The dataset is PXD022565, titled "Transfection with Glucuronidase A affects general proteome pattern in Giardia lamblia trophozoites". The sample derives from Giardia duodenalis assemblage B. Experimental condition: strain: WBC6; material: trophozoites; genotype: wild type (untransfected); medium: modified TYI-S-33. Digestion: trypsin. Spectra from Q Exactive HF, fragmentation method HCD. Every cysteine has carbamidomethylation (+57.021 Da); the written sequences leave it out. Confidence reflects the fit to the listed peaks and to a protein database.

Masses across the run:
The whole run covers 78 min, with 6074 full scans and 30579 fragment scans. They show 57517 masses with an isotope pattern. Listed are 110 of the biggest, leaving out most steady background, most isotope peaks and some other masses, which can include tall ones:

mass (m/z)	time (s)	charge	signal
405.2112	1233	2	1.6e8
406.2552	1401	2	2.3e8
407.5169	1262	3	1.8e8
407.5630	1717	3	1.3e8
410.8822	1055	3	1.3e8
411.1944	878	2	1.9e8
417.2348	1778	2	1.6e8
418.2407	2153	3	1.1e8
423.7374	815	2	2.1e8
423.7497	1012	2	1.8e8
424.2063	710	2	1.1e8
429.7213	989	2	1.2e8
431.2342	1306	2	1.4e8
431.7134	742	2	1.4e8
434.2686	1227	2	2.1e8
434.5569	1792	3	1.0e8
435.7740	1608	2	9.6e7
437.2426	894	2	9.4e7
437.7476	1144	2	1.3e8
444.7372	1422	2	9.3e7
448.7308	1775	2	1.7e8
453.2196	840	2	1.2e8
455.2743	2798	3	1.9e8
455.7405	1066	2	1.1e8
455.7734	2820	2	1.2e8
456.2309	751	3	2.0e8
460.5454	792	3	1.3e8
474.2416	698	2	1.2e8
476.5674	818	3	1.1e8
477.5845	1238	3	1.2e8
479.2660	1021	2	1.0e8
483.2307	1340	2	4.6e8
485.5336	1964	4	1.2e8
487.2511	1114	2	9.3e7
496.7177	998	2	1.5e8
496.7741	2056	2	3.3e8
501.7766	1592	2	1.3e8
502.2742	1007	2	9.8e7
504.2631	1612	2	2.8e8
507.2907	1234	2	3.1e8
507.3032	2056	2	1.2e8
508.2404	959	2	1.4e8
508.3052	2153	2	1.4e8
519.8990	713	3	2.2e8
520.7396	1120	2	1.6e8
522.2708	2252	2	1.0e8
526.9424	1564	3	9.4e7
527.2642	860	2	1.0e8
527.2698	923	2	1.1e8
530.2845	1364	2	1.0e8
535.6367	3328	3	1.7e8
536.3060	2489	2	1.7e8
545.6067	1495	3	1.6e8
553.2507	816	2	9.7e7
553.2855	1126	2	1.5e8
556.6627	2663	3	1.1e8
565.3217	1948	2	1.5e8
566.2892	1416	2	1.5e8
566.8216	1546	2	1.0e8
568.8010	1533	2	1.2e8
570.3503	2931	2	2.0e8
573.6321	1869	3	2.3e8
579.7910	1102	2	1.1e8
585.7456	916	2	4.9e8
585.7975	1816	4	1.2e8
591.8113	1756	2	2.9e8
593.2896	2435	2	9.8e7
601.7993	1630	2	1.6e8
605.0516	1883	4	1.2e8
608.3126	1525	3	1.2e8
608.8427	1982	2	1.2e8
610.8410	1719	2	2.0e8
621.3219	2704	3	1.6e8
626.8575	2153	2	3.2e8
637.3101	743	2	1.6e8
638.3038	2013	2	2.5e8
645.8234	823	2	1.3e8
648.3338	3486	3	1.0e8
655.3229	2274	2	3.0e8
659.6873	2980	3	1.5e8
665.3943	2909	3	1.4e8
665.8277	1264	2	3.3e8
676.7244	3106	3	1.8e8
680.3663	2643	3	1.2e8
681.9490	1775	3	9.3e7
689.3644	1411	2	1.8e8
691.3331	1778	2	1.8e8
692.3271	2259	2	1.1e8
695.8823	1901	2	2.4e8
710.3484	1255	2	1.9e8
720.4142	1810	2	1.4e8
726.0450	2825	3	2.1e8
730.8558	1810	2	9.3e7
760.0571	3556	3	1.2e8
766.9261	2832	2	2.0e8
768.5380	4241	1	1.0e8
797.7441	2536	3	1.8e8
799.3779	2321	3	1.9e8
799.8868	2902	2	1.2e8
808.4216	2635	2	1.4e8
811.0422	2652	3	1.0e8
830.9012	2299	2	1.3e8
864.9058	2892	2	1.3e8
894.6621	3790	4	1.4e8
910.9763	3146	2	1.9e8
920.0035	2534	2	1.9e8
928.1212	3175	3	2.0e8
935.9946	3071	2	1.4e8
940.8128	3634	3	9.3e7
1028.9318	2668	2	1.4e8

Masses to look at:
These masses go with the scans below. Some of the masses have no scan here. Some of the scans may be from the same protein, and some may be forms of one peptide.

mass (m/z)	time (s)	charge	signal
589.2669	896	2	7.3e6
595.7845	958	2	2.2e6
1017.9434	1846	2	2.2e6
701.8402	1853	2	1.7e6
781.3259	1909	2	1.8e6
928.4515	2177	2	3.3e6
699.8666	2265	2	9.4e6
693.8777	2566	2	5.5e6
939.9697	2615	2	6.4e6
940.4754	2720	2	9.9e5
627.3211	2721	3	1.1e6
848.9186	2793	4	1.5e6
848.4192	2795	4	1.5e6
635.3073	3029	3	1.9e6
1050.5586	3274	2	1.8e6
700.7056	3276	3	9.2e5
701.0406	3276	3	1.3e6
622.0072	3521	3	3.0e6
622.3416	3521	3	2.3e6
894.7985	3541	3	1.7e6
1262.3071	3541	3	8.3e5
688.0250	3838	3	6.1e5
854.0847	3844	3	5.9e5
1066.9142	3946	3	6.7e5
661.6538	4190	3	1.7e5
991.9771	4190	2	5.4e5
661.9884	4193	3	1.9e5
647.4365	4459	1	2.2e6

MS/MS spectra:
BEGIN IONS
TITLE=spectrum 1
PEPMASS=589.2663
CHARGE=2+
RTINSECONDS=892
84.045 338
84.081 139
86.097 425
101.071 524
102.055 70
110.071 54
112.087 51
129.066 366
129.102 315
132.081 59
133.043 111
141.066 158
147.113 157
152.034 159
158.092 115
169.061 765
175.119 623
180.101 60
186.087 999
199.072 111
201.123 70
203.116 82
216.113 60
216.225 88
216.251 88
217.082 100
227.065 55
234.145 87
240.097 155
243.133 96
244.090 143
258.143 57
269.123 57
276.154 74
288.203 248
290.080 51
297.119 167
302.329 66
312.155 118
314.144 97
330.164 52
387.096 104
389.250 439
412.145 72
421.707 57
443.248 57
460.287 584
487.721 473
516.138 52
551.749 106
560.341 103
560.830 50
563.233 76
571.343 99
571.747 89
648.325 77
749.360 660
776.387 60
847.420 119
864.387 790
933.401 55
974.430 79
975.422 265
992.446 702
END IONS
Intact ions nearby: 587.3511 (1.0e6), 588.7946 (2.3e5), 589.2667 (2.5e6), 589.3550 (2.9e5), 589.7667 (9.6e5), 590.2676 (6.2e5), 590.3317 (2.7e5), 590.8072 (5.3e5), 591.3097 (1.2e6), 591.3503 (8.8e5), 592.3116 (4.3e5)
Labelled peaks:
175.12 y1 +R
288.20 y2 +L
389.25 y3 +T
460.29 y4 +A
749.36 y6 +CE
864.39 y7 +D
992.45 y8 +Q
186.09 b2 +GQ
314.14 b3 +Q
974.43 y8-H2O
975.42 y8-NH3
487.72 y8-H2O^2
551.75 y9-H2O^2
169.06 b2-NH3
297.12 b3-NH3
412.15 b4-NH3
158.09 a2
290.08 internal CE
84.05 immonium E-H2O
86.10 immonium L/I
101.07 immonium Q
102.06 immonium E
112.09 immonium R-NH3
133.04 immonium C(cam)
Candidate sequences: {"GQQDCEATLR": 0.99}

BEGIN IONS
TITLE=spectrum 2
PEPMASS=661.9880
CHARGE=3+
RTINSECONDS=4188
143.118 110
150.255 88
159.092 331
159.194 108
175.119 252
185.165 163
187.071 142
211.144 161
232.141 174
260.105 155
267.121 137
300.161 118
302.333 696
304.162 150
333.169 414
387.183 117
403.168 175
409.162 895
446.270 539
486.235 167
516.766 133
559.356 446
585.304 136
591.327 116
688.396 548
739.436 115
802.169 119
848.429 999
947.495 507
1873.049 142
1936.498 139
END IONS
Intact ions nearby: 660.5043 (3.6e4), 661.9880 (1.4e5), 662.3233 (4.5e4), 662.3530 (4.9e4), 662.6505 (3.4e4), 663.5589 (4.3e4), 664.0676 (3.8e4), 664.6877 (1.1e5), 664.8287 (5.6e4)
Labelled peaks:
175.12 y1 +R
232.14 y2 +G
446.27 y4 +LT
559.36 y5 +L
688.40 y6 +E
848.43 y7 +C
947.50 y8 +V
187.07 b2 +AD
486.24 b4 +IW
260.11 internal CV
159.09 immonium W
Candidate sequences: {"ADIWSFGCVVCELLTGR at M+1": 0.99}

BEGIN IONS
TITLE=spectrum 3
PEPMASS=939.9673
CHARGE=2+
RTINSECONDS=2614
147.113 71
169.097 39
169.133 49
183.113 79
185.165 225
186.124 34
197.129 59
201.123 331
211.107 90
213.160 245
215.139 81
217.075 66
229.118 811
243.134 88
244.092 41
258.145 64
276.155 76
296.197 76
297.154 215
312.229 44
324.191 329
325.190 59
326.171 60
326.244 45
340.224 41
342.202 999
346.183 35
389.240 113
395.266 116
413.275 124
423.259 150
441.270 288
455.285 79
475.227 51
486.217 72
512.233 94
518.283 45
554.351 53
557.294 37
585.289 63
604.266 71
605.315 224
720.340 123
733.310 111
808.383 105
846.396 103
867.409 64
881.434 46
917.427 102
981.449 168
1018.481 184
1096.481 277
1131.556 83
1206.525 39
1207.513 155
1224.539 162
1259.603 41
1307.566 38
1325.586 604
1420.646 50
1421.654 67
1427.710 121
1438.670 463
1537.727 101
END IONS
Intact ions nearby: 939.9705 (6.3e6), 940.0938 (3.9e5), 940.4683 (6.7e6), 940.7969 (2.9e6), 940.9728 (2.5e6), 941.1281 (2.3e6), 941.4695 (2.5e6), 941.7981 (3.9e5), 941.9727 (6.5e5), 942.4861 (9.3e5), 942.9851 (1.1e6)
Labelled peaks:
147.11 y1 +K
276.16 y2 +E
389.24 y3 +L
518.28 y4 +E
605.32 y5 +S
720.34 y6 +D
867.41 y7 +F
981.45 y8 +N
1096.48 y9 +D
1224.54 y10 +Q
1325.59 y11 +T
1438.67 y12 +L
1537.73 y13 +V
229.12 b2 +EV
342.20 b3 +L
441.27 b4 +V
554.35 b5 +L
258.15 y2-H2O
1206.53 y10-H2O
1207.51 y10-NH3
1307.57 y11-H2O
1420.65 y12-H2O
1421.65 y12-NH3
211.11 b2-H2O
324.19 b3-H2O
423.26 b4-H2O
201.12 a2
413.28 a4
185.17 internal VL-CO
197.13 internal LT-H2O
213.16 internal VL
215.14 internal LT
243.13 internal EL
244.09 internal QD
312.23 internal VLV
326.24 internal LVL
Candidate sequences: {"EVLVLTQDNFDSELEK": 0.99}

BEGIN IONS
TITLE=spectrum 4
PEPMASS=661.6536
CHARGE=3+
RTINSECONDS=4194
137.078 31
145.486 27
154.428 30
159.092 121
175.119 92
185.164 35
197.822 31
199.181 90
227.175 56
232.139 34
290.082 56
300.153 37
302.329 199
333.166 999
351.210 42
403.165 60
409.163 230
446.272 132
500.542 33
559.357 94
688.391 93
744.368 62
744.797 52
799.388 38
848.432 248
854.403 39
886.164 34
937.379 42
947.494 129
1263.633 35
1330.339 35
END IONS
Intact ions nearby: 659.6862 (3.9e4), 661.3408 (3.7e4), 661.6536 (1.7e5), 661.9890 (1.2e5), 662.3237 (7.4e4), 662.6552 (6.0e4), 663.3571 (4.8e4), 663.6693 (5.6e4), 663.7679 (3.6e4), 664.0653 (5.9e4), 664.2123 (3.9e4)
Labelled peaks:
175.12 y1 +R
232.14 y2 +G
446.27 y4 +LT
559.36 y5 +L
688.39 y6 +E
848.43 y7 +C
947.49 y8 +V
1263.63 y11 +GCV
300.15 b3 +ADI
937.38 b8
403.17 internal CEL
159.09 immonium W
Candidate sequences: {"ADIWSFGCVVCELLTGR": 0.99}

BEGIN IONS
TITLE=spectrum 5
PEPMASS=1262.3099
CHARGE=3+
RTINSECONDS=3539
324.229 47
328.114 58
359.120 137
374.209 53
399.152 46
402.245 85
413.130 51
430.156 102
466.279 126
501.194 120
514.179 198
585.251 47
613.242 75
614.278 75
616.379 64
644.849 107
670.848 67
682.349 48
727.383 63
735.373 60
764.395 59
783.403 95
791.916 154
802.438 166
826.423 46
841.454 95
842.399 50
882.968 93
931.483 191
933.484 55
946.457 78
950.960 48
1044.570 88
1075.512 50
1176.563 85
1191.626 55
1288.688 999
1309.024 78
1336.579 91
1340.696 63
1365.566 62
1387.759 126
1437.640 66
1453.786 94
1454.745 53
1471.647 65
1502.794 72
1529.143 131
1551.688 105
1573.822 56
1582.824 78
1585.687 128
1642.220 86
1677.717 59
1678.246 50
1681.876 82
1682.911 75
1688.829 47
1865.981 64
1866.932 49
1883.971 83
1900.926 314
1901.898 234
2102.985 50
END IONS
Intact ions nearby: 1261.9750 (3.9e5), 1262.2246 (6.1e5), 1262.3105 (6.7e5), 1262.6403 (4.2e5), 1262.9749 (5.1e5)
Labelled peaks:
402.25 y3 +LNR
616.38 y5 +TI
802.44 y7 +GE
931.48 y8 +E
1044.57 y9 +I
1191.63 y10 +F
1288.69 y11 +P
644.85 y11^2
1387.76 y12 +V
1502.79 y13 +D
1573.82 y14 +A
1688.83 y15 +D
1900.93 y17 +PD
950.96 y17^2
2102.99 y19 +TT
324.23 b3 +LPI
764.40 b6 +YYN
1340.70 b12
670.85 b12^2
1453.79 b13 +I
727.38 b13^2
1582.82 b14 +E
791.92 b14^2
1681.88 b15 +V
841.45 b15^2
1883.97 b17 +TT
783.40 b14-NH3^2
882.97 b16-H2O^2
1865.98 b17-H2O
1866.93 b17-NH3
933.48 b17-H2O^2
328.11 internal PDD
374.21 internal PIY
399.15 internal PDDA
514.18 internal PDDAD
613.24 internal PDDADV
Candidate sequences: {"LPIYYNPLHTGAIEVTTPDDADVPFIEGETILNR at M+1": 0.99}

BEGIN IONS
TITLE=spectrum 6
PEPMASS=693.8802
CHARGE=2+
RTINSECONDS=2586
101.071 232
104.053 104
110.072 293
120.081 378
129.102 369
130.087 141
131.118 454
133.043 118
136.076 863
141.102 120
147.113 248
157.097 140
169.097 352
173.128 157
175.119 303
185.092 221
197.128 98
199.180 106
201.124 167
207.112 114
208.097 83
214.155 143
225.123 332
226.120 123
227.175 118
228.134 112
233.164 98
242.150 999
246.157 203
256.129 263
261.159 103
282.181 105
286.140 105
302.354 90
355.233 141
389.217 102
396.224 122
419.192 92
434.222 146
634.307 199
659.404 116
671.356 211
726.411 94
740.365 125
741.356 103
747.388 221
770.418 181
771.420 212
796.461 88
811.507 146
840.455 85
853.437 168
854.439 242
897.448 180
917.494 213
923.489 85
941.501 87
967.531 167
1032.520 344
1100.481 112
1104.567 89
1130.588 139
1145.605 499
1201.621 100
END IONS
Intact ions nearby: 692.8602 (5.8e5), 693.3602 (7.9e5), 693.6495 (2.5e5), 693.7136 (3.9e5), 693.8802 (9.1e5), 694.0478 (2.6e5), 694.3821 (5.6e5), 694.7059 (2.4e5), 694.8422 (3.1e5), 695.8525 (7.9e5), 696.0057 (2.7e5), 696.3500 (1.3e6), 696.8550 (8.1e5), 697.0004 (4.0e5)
Labelled peaks:
147.11 y1 +K
434.22 y4 +TAD
634.31 y6 +AE
747.39 y7 +L
917.49 y9 +GL
1032.52 y10 +D
1145.61 y11 +I
242.15 b2 +LQ
355.23 b3 +I
129.10 y1-H2O
130.09 y1-NH3
225.12 b2-NH3
214.16 a2
286.14 internal IDG
101.07 immonium Q
Candidate sequences: {"LQIDGLLAETADK": 0.99}
Another precursor seems to contribute: VRDELINTYYPQAVLVGK (3+, m/z 693.38): b6 726.41, y8 811.51, b7 840.46, b8 941.50, b9 1104.57

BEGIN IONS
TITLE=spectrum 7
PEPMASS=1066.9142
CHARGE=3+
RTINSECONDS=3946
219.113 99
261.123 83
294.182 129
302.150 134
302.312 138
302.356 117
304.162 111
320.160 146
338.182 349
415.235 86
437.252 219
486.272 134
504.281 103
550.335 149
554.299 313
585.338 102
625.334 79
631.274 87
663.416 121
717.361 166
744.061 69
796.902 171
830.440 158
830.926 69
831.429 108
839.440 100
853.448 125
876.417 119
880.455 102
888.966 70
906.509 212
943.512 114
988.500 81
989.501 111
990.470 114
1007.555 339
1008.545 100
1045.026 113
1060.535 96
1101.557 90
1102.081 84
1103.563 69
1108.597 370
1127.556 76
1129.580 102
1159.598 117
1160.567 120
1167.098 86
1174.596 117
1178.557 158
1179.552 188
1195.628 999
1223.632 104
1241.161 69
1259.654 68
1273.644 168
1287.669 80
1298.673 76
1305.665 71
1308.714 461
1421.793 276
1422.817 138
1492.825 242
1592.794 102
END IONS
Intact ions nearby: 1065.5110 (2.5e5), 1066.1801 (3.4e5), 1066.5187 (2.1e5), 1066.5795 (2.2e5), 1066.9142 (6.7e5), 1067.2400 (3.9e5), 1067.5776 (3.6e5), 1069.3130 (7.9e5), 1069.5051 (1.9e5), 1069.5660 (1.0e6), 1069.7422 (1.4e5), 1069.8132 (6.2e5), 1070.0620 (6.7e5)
Labelled peaks:
338.18 y2 +YR
437.25 y3 +V
550.34 y4 +L
663.42 y5 +L
906.51 y7 +NE
1007.56 y8 +T
1108.60 y9 +T
1195.63 y10 +S
1308.71 y11 +L
1421.79 y12 +L
1492.83 y13 +A
1241.16 y22^2
219.11 b2 +FA
320.16 b3 +T
504.28 b5 +LA
1592.79 b15
796.90 b15^2
853.45 b16^2 +I
888.97 b17^2 +A
302.15 b3-H2O
415.24 b4-H2O
486.27 b5-H2O
585.34 b6-H2O
880.46 b17-NH3^2
1259.65 b24-NH3^2
Candidate sequences: {"FATLAVNPLEHLGDNIALLSTTNELLVYR at M+1": 0.99}

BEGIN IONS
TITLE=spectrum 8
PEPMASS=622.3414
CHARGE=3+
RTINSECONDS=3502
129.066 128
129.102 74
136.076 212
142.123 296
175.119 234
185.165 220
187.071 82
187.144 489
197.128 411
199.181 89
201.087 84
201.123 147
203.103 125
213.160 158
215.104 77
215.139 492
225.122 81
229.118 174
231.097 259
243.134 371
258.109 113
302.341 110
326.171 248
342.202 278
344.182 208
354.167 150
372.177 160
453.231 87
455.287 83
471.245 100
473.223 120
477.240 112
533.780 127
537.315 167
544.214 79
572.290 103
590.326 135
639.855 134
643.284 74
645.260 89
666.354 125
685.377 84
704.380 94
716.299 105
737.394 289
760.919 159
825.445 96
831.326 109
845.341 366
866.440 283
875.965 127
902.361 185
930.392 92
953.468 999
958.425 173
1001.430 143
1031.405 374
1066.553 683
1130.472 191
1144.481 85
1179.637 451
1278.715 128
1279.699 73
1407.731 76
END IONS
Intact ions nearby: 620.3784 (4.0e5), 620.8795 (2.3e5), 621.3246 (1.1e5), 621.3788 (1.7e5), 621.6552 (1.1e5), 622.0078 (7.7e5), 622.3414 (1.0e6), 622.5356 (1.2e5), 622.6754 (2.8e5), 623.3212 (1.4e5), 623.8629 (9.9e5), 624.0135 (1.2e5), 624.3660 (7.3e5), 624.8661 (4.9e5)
Labelled peaks:
175.12 y1 +R
537.32 y4 +SFK
666.35 y5 +E
737.39 y6 +A
866.44 y7 +E
953.47 y8 +S
477.24 y8^2
1066.55 y9 +L
533.78 y9^2
1179.64 y10 +L
590.33 y10^2
1278.72 y11 +V
639.86 y11^2
704.38 y12^2 +E
760.92 y13^2 +L
825.45 y14^2 +E
875.97 y15^2 +T
215.14 b2 +IT
344.18 b3 +E
685.38 b6 +LEV
197.13 b2-H2O
326.17 b3-H2O
187.14 a2
185.17 internal VL-CO
201.09 internal EA
201.12 internal LS
203.10 internal TE-CO
213.16 internal VL
225.12 internal EL-H2O
229.12 internal EV
231.10 internal TE
243.13 internal EL
342.20 internal LEV
354.17 internal ELE-H2O
372.18 internal ELE
455.29 internal LEVL
471.25 internal ELEV
473.22 internal TELE
Candidate sequences: {"ITELEVLLSEAESFKR at M+1": 0.99}

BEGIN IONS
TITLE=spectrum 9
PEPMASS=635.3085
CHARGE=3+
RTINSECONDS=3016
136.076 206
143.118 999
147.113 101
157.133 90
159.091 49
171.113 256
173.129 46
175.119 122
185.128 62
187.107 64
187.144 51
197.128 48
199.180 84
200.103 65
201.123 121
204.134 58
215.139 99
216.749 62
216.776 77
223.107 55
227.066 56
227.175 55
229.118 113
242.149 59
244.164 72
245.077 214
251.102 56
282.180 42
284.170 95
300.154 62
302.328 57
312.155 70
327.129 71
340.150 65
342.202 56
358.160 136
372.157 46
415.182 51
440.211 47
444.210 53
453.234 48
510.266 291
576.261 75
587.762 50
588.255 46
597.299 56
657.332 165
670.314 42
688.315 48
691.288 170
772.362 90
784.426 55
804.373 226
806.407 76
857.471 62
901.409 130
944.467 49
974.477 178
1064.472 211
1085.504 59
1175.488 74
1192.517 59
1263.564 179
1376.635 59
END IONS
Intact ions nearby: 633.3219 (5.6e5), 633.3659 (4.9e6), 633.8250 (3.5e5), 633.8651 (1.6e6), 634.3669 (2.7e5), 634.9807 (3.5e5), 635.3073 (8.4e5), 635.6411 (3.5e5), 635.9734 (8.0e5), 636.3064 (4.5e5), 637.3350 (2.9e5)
Labelled peaks:
147.11 y1 +K
284.17 y2 +H
510.27 y4 +PE
657.33 y5 +F
772.36 y6 +D
901.41 y7 +E
1064.47 y8 +Y
1192.52 y9 +Q
1263.56 y10 +A
1376.64 y11 +L
171.11 b2 +GI
300.15 b3 +E
415.18 b4 +D
1175.49 y9-NH3
587.76 y9-H2O^2
588.26 y9-NH3^2
143.12 a2
157.13 internal LA-CO
185.13 internal LA
199.18 internal IL-CO
200.10 internal AQ
201.12 internal DI-CO
227.07 internal ED-H2O
227.18 internal IL
229.12 internal DI
245.08 internal ED
340.15 internal IED-H2O
342.20 internal DIL
358.16 internal IED
136.08 immonium Y
Candidate sequences: {"GIEDILAQYEDFPEHK": 0.99}

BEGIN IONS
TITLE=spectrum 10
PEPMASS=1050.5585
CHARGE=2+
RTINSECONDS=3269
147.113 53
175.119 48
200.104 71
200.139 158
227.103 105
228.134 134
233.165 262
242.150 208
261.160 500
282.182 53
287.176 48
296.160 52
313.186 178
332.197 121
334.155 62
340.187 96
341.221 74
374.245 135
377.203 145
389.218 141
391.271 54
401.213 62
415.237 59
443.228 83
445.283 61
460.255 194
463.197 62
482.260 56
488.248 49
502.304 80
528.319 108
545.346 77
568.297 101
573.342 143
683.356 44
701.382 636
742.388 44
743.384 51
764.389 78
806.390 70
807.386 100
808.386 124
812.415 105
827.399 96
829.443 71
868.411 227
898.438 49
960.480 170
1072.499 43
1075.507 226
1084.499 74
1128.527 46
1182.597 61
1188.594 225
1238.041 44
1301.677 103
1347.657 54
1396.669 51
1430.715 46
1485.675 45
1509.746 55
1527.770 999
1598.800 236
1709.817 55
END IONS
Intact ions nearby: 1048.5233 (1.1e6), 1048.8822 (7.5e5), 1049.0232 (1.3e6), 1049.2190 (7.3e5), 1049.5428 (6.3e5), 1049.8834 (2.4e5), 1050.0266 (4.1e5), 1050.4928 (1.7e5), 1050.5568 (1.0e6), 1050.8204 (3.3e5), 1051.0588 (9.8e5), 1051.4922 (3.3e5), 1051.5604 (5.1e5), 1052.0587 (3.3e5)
Labelled peaks:
147.11 y1 +K
377.20 y3 +TE
701.38 y6 +PNI
829.44 y7 +Q
960.48 y8 +M
1075.51 y9 +D
1188.59 y10 +L
1301.68 y11 +I
1430.72 y12 +E
1527.77 y13 +P
764.39 y13^2
1598.80 y14 +A
261.16 b2 +LF
374.25 b3 +L
502.30 b4 +Q
573.34 b5 +A
812.42 y7-NH3
1509.75 y13-H2O
233.17 a2
545.35 a5
200.10 internal QA
200.14 internal NI-CO
227.10 internal PE
228.13 internal NI
242.15 internal LQ
313.19 internal LQA
340.19 internal PEI
389.22 internal FLQ
460.26 internal FLQA
568.30 internal PEILD
Candidate sequences: {"LFLQAPEILDMQPNITEK": 0.99}

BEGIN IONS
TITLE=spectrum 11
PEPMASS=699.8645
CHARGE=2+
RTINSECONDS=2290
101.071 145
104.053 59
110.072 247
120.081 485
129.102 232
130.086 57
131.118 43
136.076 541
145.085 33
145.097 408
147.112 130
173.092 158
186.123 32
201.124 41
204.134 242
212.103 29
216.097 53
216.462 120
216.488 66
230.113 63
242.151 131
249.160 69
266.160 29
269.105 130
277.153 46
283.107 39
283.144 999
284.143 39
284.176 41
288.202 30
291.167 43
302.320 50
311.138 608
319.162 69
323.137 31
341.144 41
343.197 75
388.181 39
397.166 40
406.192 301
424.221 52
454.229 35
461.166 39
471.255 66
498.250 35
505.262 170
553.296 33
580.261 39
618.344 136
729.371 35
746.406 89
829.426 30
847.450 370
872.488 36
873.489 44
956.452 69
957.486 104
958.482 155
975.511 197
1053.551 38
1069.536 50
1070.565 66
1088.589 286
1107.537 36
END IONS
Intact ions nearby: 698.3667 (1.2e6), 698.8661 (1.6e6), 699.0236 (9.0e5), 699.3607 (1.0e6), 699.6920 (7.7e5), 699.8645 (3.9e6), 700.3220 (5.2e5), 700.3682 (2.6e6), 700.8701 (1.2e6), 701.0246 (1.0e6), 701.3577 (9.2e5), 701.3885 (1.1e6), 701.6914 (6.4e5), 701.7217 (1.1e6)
Labelled peaks:
147.11 y1 +K
204.13 y2 +G
319.16 y3 +D
406.19 y4 +S
505.26 y5 +V
618.34 y6 +L
746.41 y7 +Q
847.45 y8 +T
975.51 y9 +Q
1088.59 y10 +L
311.14 b2 +FY
424.22 b3 +L
129.10 y1-H2O
130.09 y1-NH3
186.12 y2-H2O
388.18 y4-H2O
729.37 y7-NH3
958.48 y9-NH3
283.14 a2
212.10 internal QT-H2O
230.11 internal QT
242.15 internal LQ
249.16 internal YL-CO
277.15 internal YL
343.20 internal LQT
471.26 internal LQTQ
101.07 immonium Q
120.08 immonium F
136.08 immonium Y
Candidate sequences: {"FYLQTQLVSDGK": 0.99}

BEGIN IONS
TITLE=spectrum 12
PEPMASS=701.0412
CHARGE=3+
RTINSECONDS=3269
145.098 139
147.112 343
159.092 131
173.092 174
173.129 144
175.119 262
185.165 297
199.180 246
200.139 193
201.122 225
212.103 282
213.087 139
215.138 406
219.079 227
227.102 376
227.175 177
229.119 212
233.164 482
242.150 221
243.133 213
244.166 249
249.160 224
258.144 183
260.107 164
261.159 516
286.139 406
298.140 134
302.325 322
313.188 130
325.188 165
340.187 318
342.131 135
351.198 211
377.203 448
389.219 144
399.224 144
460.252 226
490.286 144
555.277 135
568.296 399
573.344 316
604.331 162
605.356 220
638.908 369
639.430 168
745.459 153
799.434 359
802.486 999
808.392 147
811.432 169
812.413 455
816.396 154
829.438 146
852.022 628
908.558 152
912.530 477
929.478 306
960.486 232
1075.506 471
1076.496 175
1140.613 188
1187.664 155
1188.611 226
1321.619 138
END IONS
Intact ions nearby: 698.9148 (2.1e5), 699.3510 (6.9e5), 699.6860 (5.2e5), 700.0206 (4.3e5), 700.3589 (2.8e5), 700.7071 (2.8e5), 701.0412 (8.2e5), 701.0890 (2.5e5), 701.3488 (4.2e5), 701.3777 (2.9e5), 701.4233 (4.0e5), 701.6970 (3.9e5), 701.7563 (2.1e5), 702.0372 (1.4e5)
Labelled peaks:
147.11 y1 +K
377.20 y3 +TE
490.29 y4 +I
604.33 y5 +N
351.20 y6^2 +P
829.44 y7 +Q
960.49 y8 +M
1075.51 y9 +D
1188.61 y10 +L
261.16 b2 +LF
573.34 b5 +LQA
799.43 b7 +PE
912.53 b8 +I
1140.61 b10 +LD
258.14 y2-H2O
811.43 y7-H2O
812.41 y7-NH3
233.16 a2
298.14 internal APE
313.19 internal LQA
325.19 internal PNI
340.19 internal PEI
389.22 internal FLQ
460.25 internal FLQA
555.28 internal PNITE
568.30 internal PEILD
Candidate sequences: {"LFLQAPEILDMQPNITEK at M+1": 0.99}

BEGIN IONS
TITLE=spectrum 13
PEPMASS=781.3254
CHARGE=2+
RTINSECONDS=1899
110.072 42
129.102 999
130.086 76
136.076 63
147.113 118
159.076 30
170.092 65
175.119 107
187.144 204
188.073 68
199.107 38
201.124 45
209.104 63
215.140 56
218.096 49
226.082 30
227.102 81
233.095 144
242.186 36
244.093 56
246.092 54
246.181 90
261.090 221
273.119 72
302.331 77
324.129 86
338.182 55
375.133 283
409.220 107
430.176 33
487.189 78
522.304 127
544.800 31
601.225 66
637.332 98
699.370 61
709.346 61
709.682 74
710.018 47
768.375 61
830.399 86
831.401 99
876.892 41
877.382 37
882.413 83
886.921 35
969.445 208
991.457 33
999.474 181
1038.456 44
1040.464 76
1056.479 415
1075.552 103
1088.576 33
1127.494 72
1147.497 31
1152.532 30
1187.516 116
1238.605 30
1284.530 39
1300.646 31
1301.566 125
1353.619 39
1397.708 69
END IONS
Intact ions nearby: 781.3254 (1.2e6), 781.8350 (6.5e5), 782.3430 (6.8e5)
Labelled peaks:
175.12 y1 +R
338.18 y2 +Y
409.22 y3 +A
522.30 y4 +I
637.33 y5 +D
768.38 y6 +M
882.41 y7 +N
969.45 y8 +S
1056.48 y9 +S
1187.52 y10 +M
1301.57 y11 +N
261.09 b2 +ME
375.13 b3 +N
1284.53 y11-NH3
233.10 a2
136.08 immonium Y
Candidate sequences: {"MENMSSNMDIAYR": 0.99}

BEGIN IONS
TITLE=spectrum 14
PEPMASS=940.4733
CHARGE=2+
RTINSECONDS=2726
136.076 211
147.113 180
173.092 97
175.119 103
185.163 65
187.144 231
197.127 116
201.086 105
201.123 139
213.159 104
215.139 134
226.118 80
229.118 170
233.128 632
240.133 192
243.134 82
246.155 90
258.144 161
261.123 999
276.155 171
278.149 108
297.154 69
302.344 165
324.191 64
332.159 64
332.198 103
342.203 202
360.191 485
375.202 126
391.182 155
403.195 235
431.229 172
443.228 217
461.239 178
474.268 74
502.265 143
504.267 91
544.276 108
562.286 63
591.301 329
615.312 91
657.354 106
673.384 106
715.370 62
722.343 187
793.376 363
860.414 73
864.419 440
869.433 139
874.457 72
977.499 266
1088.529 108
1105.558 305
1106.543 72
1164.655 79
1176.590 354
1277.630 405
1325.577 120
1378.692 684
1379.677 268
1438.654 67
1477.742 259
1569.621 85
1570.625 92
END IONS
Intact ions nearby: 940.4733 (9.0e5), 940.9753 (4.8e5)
Labelled peaks:
147.11 y1 +K
276.16 y2 +E
391.18 y3 +D
504.27 y4 +L
591.30 y5 +S
722.34 y6 +M
793.38 y7 +A
864.42 y8 +A
977.50 y9 +L
1105.56 y10 +Q
1176.59 y11 +A
1277.63 y12 +T
1378.69 y13 +T
1477.74 y14 +V
869.43 y16^2 +PY
240.13 b3 +AAP
403.20 b4 +Y
502.27 b5 +V
258.14 y2-H2O
1088.53 y10-NH3
544.28 y10-H2O^2
375.20 a4
474.27 a5
173.09 internal TA
201.12 internal VT
229.12 internal LD
233.13 internal PY-CO
261.12 internal PY
332.16 internal APY
360.19 internal PYV
431.23 internal APYV
461.24 internal PYVT
562.29 internal PYVTT
136.08 immonium Y
Candidate sequences: {"AAPYVTTAQLAAMSLDEK": 0.99}

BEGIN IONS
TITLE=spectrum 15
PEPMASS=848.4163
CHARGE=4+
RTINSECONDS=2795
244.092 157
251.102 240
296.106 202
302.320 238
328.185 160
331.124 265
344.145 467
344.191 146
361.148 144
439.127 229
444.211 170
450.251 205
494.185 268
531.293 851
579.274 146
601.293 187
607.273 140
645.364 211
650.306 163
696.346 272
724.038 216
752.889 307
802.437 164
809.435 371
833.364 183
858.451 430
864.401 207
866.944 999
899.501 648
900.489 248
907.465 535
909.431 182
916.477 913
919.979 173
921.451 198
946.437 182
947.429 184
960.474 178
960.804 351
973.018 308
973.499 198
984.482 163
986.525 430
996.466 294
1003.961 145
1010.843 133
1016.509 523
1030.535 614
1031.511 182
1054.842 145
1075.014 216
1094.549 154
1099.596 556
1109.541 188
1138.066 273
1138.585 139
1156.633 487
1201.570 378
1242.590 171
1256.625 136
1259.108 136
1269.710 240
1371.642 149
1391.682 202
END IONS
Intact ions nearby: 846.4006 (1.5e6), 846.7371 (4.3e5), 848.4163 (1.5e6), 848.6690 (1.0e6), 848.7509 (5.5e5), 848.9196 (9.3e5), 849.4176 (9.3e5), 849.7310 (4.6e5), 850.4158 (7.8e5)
Labelled peaks:
531.29 y4
802.44 y7 +SAL
899.50 y8 +P
450.25 y8^2
986.53 y9 +S
1099.60 y10 +L
1156.63 y11 +G
1269.71 y12 +L
1030.54 y19^2
960.47 y27^3
1016.51 y29^3 +PA
1054.84 y30^3 +D
344.15 b3 +VED
973.02 y18-H2O^2
973.50 y18-NH3^2
960.80 y27^3+i
Candidate sequences: {"VEDPAGSGSCSQRPPQMHSILGLSPSALPTWK": 0.90}

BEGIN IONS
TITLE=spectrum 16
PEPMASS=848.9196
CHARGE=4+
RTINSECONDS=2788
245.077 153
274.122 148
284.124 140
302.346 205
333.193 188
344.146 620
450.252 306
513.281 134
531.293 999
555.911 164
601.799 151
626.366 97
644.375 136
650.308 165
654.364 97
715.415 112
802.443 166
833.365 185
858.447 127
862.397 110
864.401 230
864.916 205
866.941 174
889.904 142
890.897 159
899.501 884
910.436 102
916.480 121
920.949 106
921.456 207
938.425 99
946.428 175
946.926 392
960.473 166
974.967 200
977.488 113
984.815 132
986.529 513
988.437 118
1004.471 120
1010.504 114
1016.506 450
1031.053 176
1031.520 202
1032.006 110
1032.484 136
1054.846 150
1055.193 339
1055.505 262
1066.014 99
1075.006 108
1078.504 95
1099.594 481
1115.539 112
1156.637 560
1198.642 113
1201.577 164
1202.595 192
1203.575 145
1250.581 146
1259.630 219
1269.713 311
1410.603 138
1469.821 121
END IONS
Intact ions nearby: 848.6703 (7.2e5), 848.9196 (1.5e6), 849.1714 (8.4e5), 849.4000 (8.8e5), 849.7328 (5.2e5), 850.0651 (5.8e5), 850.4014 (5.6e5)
Labelled peaks:
333.19 y2 +WK
531.29 y4 +PT
644.38 y5 +L
715.42 y6 +A
802.44 y7 +S
899.50 y8 +P
450.25 y8^2
986.53 y9 +S
1099.59 y10 +L
1156.64 y11 +G
1269.71 y12 +L
1469.82 y14 +SI
960.47 y27^3
1016.51 y29^3 +PA
1054.85 y30^3 +D
344.15 b3 +VED
513.28 y4-H2O
626.37 y5-H2O
1410.60 b14-H2O
245.08 internal ED
284.12 internal DPA
Candidate sequences: {"VEDPAGSGSCSQRPPQMHSILGLSPSALPTWK at M+2": 0.65, "VEDPAGSGSCSQRPPQ[+0.9840]MHSILGLSPSALPTWK at M+1": 0.15, "VEDPAGSGSCSQ[+0.9840]RPPQMHSILGLSPSALPTWK at M+1": 0.05}
Deamidation and a 13C precursor both add about 1 Da.

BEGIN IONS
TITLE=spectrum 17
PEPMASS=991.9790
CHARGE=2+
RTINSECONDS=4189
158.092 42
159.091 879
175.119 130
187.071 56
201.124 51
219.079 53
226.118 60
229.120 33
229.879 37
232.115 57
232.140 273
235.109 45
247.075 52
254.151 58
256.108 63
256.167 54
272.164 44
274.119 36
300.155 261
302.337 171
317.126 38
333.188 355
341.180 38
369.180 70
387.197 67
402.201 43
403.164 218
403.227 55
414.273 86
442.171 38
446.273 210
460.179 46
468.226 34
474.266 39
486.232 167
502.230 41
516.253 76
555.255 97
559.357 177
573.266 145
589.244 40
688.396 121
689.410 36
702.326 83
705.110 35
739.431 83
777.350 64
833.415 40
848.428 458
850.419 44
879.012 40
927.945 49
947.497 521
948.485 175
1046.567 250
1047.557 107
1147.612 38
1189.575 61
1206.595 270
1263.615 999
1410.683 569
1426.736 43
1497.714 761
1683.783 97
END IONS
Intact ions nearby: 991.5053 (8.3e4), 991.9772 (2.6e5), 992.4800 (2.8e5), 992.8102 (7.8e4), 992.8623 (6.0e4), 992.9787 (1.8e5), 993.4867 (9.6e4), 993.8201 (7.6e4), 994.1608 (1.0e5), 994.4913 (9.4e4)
Same neutral mass as scan 4, in a different charge state and at about the same time. The peaks in common include scan 4's y1, y2, y4, y5, y6, y7, y8 and y11.
Labelled peaks:
175.12 y1 +R
232.14 y2 +G
333.19 y3 +T
446.27 y4 +L
559.36 y5 +L
688.40 y6 +E
848.43 y7 +C
947.50 y8 +V
1046.57 y9 +V
1206.60 y10 +C
1263.62 y11 +G
1410.68 y12 +F
1497.71 y13 +S
1683.78 y14 +W
187.07 b2 +AD
300.16 b3 +I
486.23 b4 +W
573.27 b5 +S
777.35 b7 +FG
158.09 y1-NH3
1189.58 y10-NH3
468.23 b4-H2O
555.26 b5-H2O
702.33 b6-H2O
272.16 a3
201.12 internal DI-CO
229.12 internal DI
235.11 internal SF
256.11 internal WS-H2O
274.12 internal WS
317.13 internal GCV
403.16 internal CEL
502.23 internal DIWS
159.09 immonium W
Candidate sequences: {"ADIWSFGCVVCELLTGR": 0.99}

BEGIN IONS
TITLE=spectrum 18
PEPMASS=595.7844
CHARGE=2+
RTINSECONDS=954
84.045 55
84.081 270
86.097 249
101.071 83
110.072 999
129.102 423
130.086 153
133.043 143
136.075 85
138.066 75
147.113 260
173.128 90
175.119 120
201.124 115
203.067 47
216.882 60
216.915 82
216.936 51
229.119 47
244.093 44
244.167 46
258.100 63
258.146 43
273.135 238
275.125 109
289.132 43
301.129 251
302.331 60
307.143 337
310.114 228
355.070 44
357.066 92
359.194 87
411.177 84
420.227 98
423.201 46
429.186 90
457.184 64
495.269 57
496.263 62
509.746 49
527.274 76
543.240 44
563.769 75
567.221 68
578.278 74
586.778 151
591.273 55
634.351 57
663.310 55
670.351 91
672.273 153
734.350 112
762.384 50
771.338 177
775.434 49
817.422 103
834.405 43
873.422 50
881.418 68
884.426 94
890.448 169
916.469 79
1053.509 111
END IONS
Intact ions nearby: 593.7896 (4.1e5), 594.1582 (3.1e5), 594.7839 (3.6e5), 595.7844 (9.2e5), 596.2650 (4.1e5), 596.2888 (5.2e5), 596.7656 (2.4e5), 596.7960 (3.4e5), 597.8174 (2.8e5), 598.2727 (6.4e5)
Labelled peaks:
147.11 y1 +K
307.14 y2 +C
420.23 y3 +L
762.38 y6 +NEV
890.45 y7 +Q
1053.51 y8 +Y
301.13 b2 +HY
429.19 b3 +Q
543.24 b4 +N
672.27 b5 +E
771.34 b6 +V
884.43 b7 +L
129.10 y1-H2O
130.09 y1-NH3
289.13 y2-H2O
873.42 y7-NH3
411.18 b3-H2O
273.14 a2
586.78 prec-H2O^2
201.12 internal EV-CO
229.12 internal EV
244.09 internal NE
84.05 immonium E-H2O
84.08 immonium K-NH3
86.10 immonium L/I
101.07 immonium Q
110.07 immonium H
133.04 immonium C(cam)
136.08 immonium Y
Candidate sequences: {"HYQNEVLCK": 0.99}

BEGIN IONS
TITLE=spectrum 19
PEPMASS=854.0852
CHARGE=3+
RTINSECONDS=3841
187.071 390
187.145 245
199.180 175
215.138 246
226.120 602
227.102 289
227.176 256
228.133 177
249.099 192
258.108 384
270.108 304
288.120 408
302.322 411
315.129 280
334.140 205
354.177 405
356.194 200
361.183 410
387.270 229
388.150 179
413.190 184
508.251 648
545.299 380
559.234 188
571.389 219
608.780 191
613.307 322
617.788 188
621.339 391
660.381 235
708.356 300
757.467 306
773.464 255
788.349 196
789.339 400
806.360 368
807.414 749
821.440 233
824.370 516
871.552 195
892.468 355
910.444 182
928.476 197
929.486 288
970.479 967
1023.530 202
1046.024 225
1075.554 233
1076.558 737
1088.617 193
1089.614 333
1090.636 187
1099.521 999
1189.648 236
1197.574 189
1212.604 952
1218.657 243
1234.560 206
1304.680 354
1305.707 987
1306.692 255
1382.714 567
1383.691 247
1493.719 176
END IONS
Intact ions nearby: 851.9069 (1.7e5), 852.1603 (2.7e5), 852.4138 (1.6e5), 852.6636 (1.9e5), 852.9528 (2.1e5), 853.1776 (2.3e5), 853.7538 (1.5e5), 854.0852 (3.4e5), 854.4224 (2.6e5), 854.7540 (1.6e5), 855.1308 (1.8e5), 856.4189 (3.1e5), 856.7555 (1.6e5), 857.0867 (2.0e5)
Labelled peaks:
361.18 y3 +GER
508.25 y4 +F
621.34 y5 +L
807.41 y6 +W
970.48 y7 +Y
1099.52 y8 +E
1212.60 y9 +L
1382.71 y11 +GL
413.19 b3 +QHF
824.37 b6 +YFT
1234.56 b10
617.79 b10^2
249.10 b2-NH3
559.23 b4-NH3
806.36 b6-H2O
608.78 b10-H2O^2
334.14 internal FGE
354.18 internal PQQ
Candidate sequences: {"QHFYFTPQQGLLEYWLFGER at M+1": 0.99}

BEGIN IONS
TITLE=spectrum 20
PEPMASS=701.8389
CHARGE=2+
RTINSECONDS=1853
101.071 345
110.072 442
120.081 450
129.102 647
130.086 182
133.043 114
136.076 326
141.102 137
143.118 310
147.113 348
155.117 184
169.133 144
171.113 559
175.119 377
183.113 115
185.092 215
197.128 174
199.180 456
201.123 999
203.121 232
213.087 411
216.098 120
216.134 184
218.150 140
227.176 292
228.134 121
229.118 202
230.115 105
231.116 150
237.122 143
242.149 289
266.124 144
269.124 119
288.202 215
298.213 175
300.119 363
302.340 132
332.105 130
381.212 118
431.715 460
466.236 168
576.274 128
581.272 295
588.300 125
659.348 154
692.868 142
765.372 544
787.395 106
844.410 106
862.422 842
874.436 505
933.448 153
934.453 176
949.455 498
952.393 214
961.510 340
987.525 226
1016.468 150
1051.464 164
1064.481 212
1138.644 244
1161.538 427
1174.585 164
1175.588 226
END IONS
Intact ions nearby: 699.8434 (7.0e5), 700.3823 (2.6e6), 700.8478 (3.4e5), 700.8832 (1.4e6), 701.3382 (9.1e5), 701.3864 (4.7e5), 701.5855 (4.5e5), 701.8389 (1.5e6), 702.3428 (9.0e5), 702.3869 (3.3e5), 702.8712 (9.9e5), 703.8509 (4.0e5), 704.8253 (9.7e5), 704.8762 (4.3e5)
Labelled peaks:
175.12 y1 +R
466.24 y4 +GYA
765.37 y7 +PAM
862.42 y8 +P
431.72 y8^2
949.46 y9 +S
1064.48 y10 +D
1161.54 y11 +P
581.27 y11^2
171.11 b2 +GL
242.15 b3 +A
143.12 a2
300.12 internal PDS
136.08 immonium Y
Candidate sequences: {"GLAPDSPPAMGYAR": 0.90}

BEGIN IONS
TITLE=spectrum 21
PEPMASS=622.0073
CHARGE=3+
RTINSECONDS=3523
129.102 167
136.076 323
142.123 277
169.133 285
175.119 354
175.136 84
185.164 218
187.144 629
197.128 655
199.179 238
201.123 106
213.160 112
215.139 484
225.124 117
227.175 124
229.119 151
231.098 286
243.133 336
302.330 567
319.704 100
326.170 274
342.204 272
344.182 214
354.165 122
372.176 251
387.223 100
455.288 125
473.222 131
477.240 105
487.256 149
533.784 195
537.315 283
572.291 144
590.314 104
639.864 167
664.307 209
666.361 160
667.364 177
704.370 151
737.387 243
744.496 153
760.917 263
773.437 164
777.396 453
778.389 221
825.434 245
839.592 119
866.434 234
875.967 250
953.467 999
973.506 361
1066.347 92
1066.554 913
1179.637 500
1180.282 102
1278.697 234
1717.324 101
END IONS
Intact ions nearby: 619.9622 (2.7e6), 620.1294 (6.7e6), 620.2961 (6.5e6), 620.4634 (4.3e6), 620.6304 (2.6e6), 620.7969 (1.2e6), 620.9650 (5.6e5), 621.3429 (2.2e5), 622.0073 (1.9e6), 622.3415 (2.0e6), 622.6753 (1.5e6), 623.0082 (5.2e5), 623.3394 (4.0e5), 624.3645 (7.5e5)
Labelled peaks:
175.12 y1 +R
537.32 y4 +SFK
666.36 y5 +E
737.39 y6 +A
866.43 y7 +E
953.47 y8 +S
477.24 y8^2
1066.55 y9 +L
533.78 y9^2
1179.64 y10 +L
590.31 y10^2
1278.70 y11 +V
639.86 y11^2
704.37 y12^2 +E
760.92 y13^2 +L
825.43 y14^2 +E
875.97 y15^2 +T
215.14 b2 +IT
344.18 b3 +E
197.13 b2-H2O
326.17 b3-H2O
667.36 b6-H2O
187.14 a2
185.16 internal VL-CO
199.18 internal LL-CO
201.12 internal LS
213.16 internal VL
225.12 internal EL-H2O
227.18 internal LL
229.12 internal EV
231.10 internal TE
243.13 internal EL
342.20 internal LEV
354.17 internal ELE-H2O
372.18 internal ELE
455.29 internal LEVL
473.22 internal TELE
Candidate sequences: {"ITELEVLLSEAESFKR": 0.99}

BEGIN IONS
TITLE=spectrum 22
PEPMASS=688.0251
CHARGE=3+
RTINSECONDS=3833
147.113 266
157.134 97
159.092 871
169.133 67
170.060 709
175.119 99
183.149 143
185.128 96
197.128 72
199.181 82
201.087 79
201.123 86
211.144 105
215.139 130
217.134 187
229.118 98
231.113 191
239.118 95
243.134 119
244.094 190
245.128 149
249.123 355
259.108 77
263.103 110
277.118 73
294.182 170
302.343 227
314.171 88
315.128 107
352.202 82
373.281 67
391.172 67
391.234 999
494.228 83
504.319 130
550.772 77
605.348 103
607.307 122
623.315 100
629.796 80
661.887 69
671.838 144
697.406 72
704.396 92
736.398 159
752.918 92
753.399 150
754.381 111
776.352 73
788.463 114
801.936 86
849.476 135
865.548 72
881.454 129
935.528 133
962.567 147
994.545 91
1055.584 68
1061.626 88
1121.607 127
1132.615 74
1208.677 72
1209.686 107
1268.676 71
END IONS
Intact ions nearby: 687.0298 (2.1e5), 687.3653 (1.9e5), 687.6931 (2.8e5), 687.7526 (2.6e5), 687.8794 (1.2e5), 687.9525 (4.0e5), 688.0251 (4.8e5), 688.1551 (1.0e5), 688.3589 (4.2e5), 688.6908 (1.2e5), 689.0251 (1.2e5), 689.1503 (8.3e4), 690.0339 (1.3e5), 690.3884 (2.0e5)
Labelled peaks:
147.11 y1 +K
294.18 y2 +F
391.23 y3 +P
504.32 y4 +I
788.46 y7 +GNI
935.53 y8 +F
1121.61 y9 +W
1268.68 y10 +F
776.35 b6-NH3
391.17 internal WFG
159.09 immonium W
Candidate sequences: {"WPIMQHFWFGNIIPFK at M+1": 0.98}

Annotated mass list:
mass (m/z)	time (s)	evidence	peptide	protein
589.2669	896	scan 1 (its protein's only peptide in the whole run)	GQQDCEATLR	UBA domain-containing protein (A0A132NS25) (rests on one peptide)
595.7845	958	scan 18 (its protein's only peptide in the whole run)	HYQNEVLCK	Serine/threonine-protein phosphatase 2A activator (A0A132NPA2) (rests on one peptide)
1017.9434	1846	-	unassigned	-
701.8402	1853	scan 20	GLAPDSPPAMGYAR	Kinase/ CMGC DYRK (A0A132NX57)
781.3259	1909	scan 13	MENMSSNMDIAYR	-
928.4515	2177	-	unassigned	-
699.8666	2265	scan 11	FYLQTQLVSDGK	-
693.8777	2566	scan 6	LQIDGLLAETADK	-
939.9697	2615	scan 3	EVLVLTQDNFDSELEK	-
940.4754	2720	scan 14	AAPYVTTAQLAAMSLDEK	-
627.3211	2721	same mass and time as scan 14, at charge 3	AAPYVTTAQLAAMSLDEK	-
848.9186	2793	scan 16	VEDPAGSGSCSQRPPQMHSILGLSPSALPTWK at M+2 (uncertain)	-
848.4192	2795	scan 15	VEDPAGSGSCSQRPPQMHSILGLSPSALPTWK	-
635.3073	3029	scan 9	GIEDILAQYEDFPEHK	-
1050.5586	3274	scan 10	LFLQAPEILDMQPNITEK	-
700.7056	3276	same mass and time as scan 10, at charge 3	LFLQAPEILDMQPNITEK	-
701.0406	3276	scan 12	LFLQAPEILDMQPNITEK at M+1	-
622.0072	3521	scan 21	ITELEVLLSEAESFKR	-
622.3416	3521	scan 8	ITELEVLLSEAESFKR at M+1	-
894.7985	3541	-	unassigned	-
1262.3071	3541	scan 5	LPIYYNPLHTGAIEVTTPDDADVPFIEGETILNR at M+1	Kinase/ CMGC DYRK (A0A132NX57)
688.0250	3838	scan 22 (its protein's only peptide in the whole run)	WPIMQHFWFGNIIPFK at M+1	Serine/threonine-protein phosphatase 2A activator (A0A132NPA2) (rests on one peptide)
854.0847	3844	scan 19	QHFYFTPQQGLLEYWLFGER at M+1	Kinase/ CMGC DYRK (A0A132NX57)
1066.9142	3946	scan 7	FATLAVNPLEHLGDNIALLSTTNELLVYR at M+1	-
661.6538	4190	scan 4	ADIWSFGCVVCELLTGR	Kinase/ CMGC DYRK (A0A132NX57)
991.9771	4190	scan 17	ADIWSFGCVVCELLTGR	Kinase/ CMGC DYRK (A0A132NX57)
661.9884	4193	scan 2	ADIWSFGCVVCELLTGR at M+1	Kinase/ CMGC DYRK (A0A132NX57)
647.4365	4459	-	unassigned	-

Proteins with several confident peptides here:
- Scans 2, 4, 5, 17, 19 and 20: 4 peptides of Kinase/ CMGC DYRK (QR46_1381, A0A132NX57). These scans cover residues 143-156, 876-909, 1101-1117 and 1169-1188 of its 1233 residues.
- Scans 18 and 22: 2 peptides of Serine/threonine-protein phosphatase 2A activator (QR46_4460, A0A132NPA2). These scans cover residues 301-325 of its 325 residues.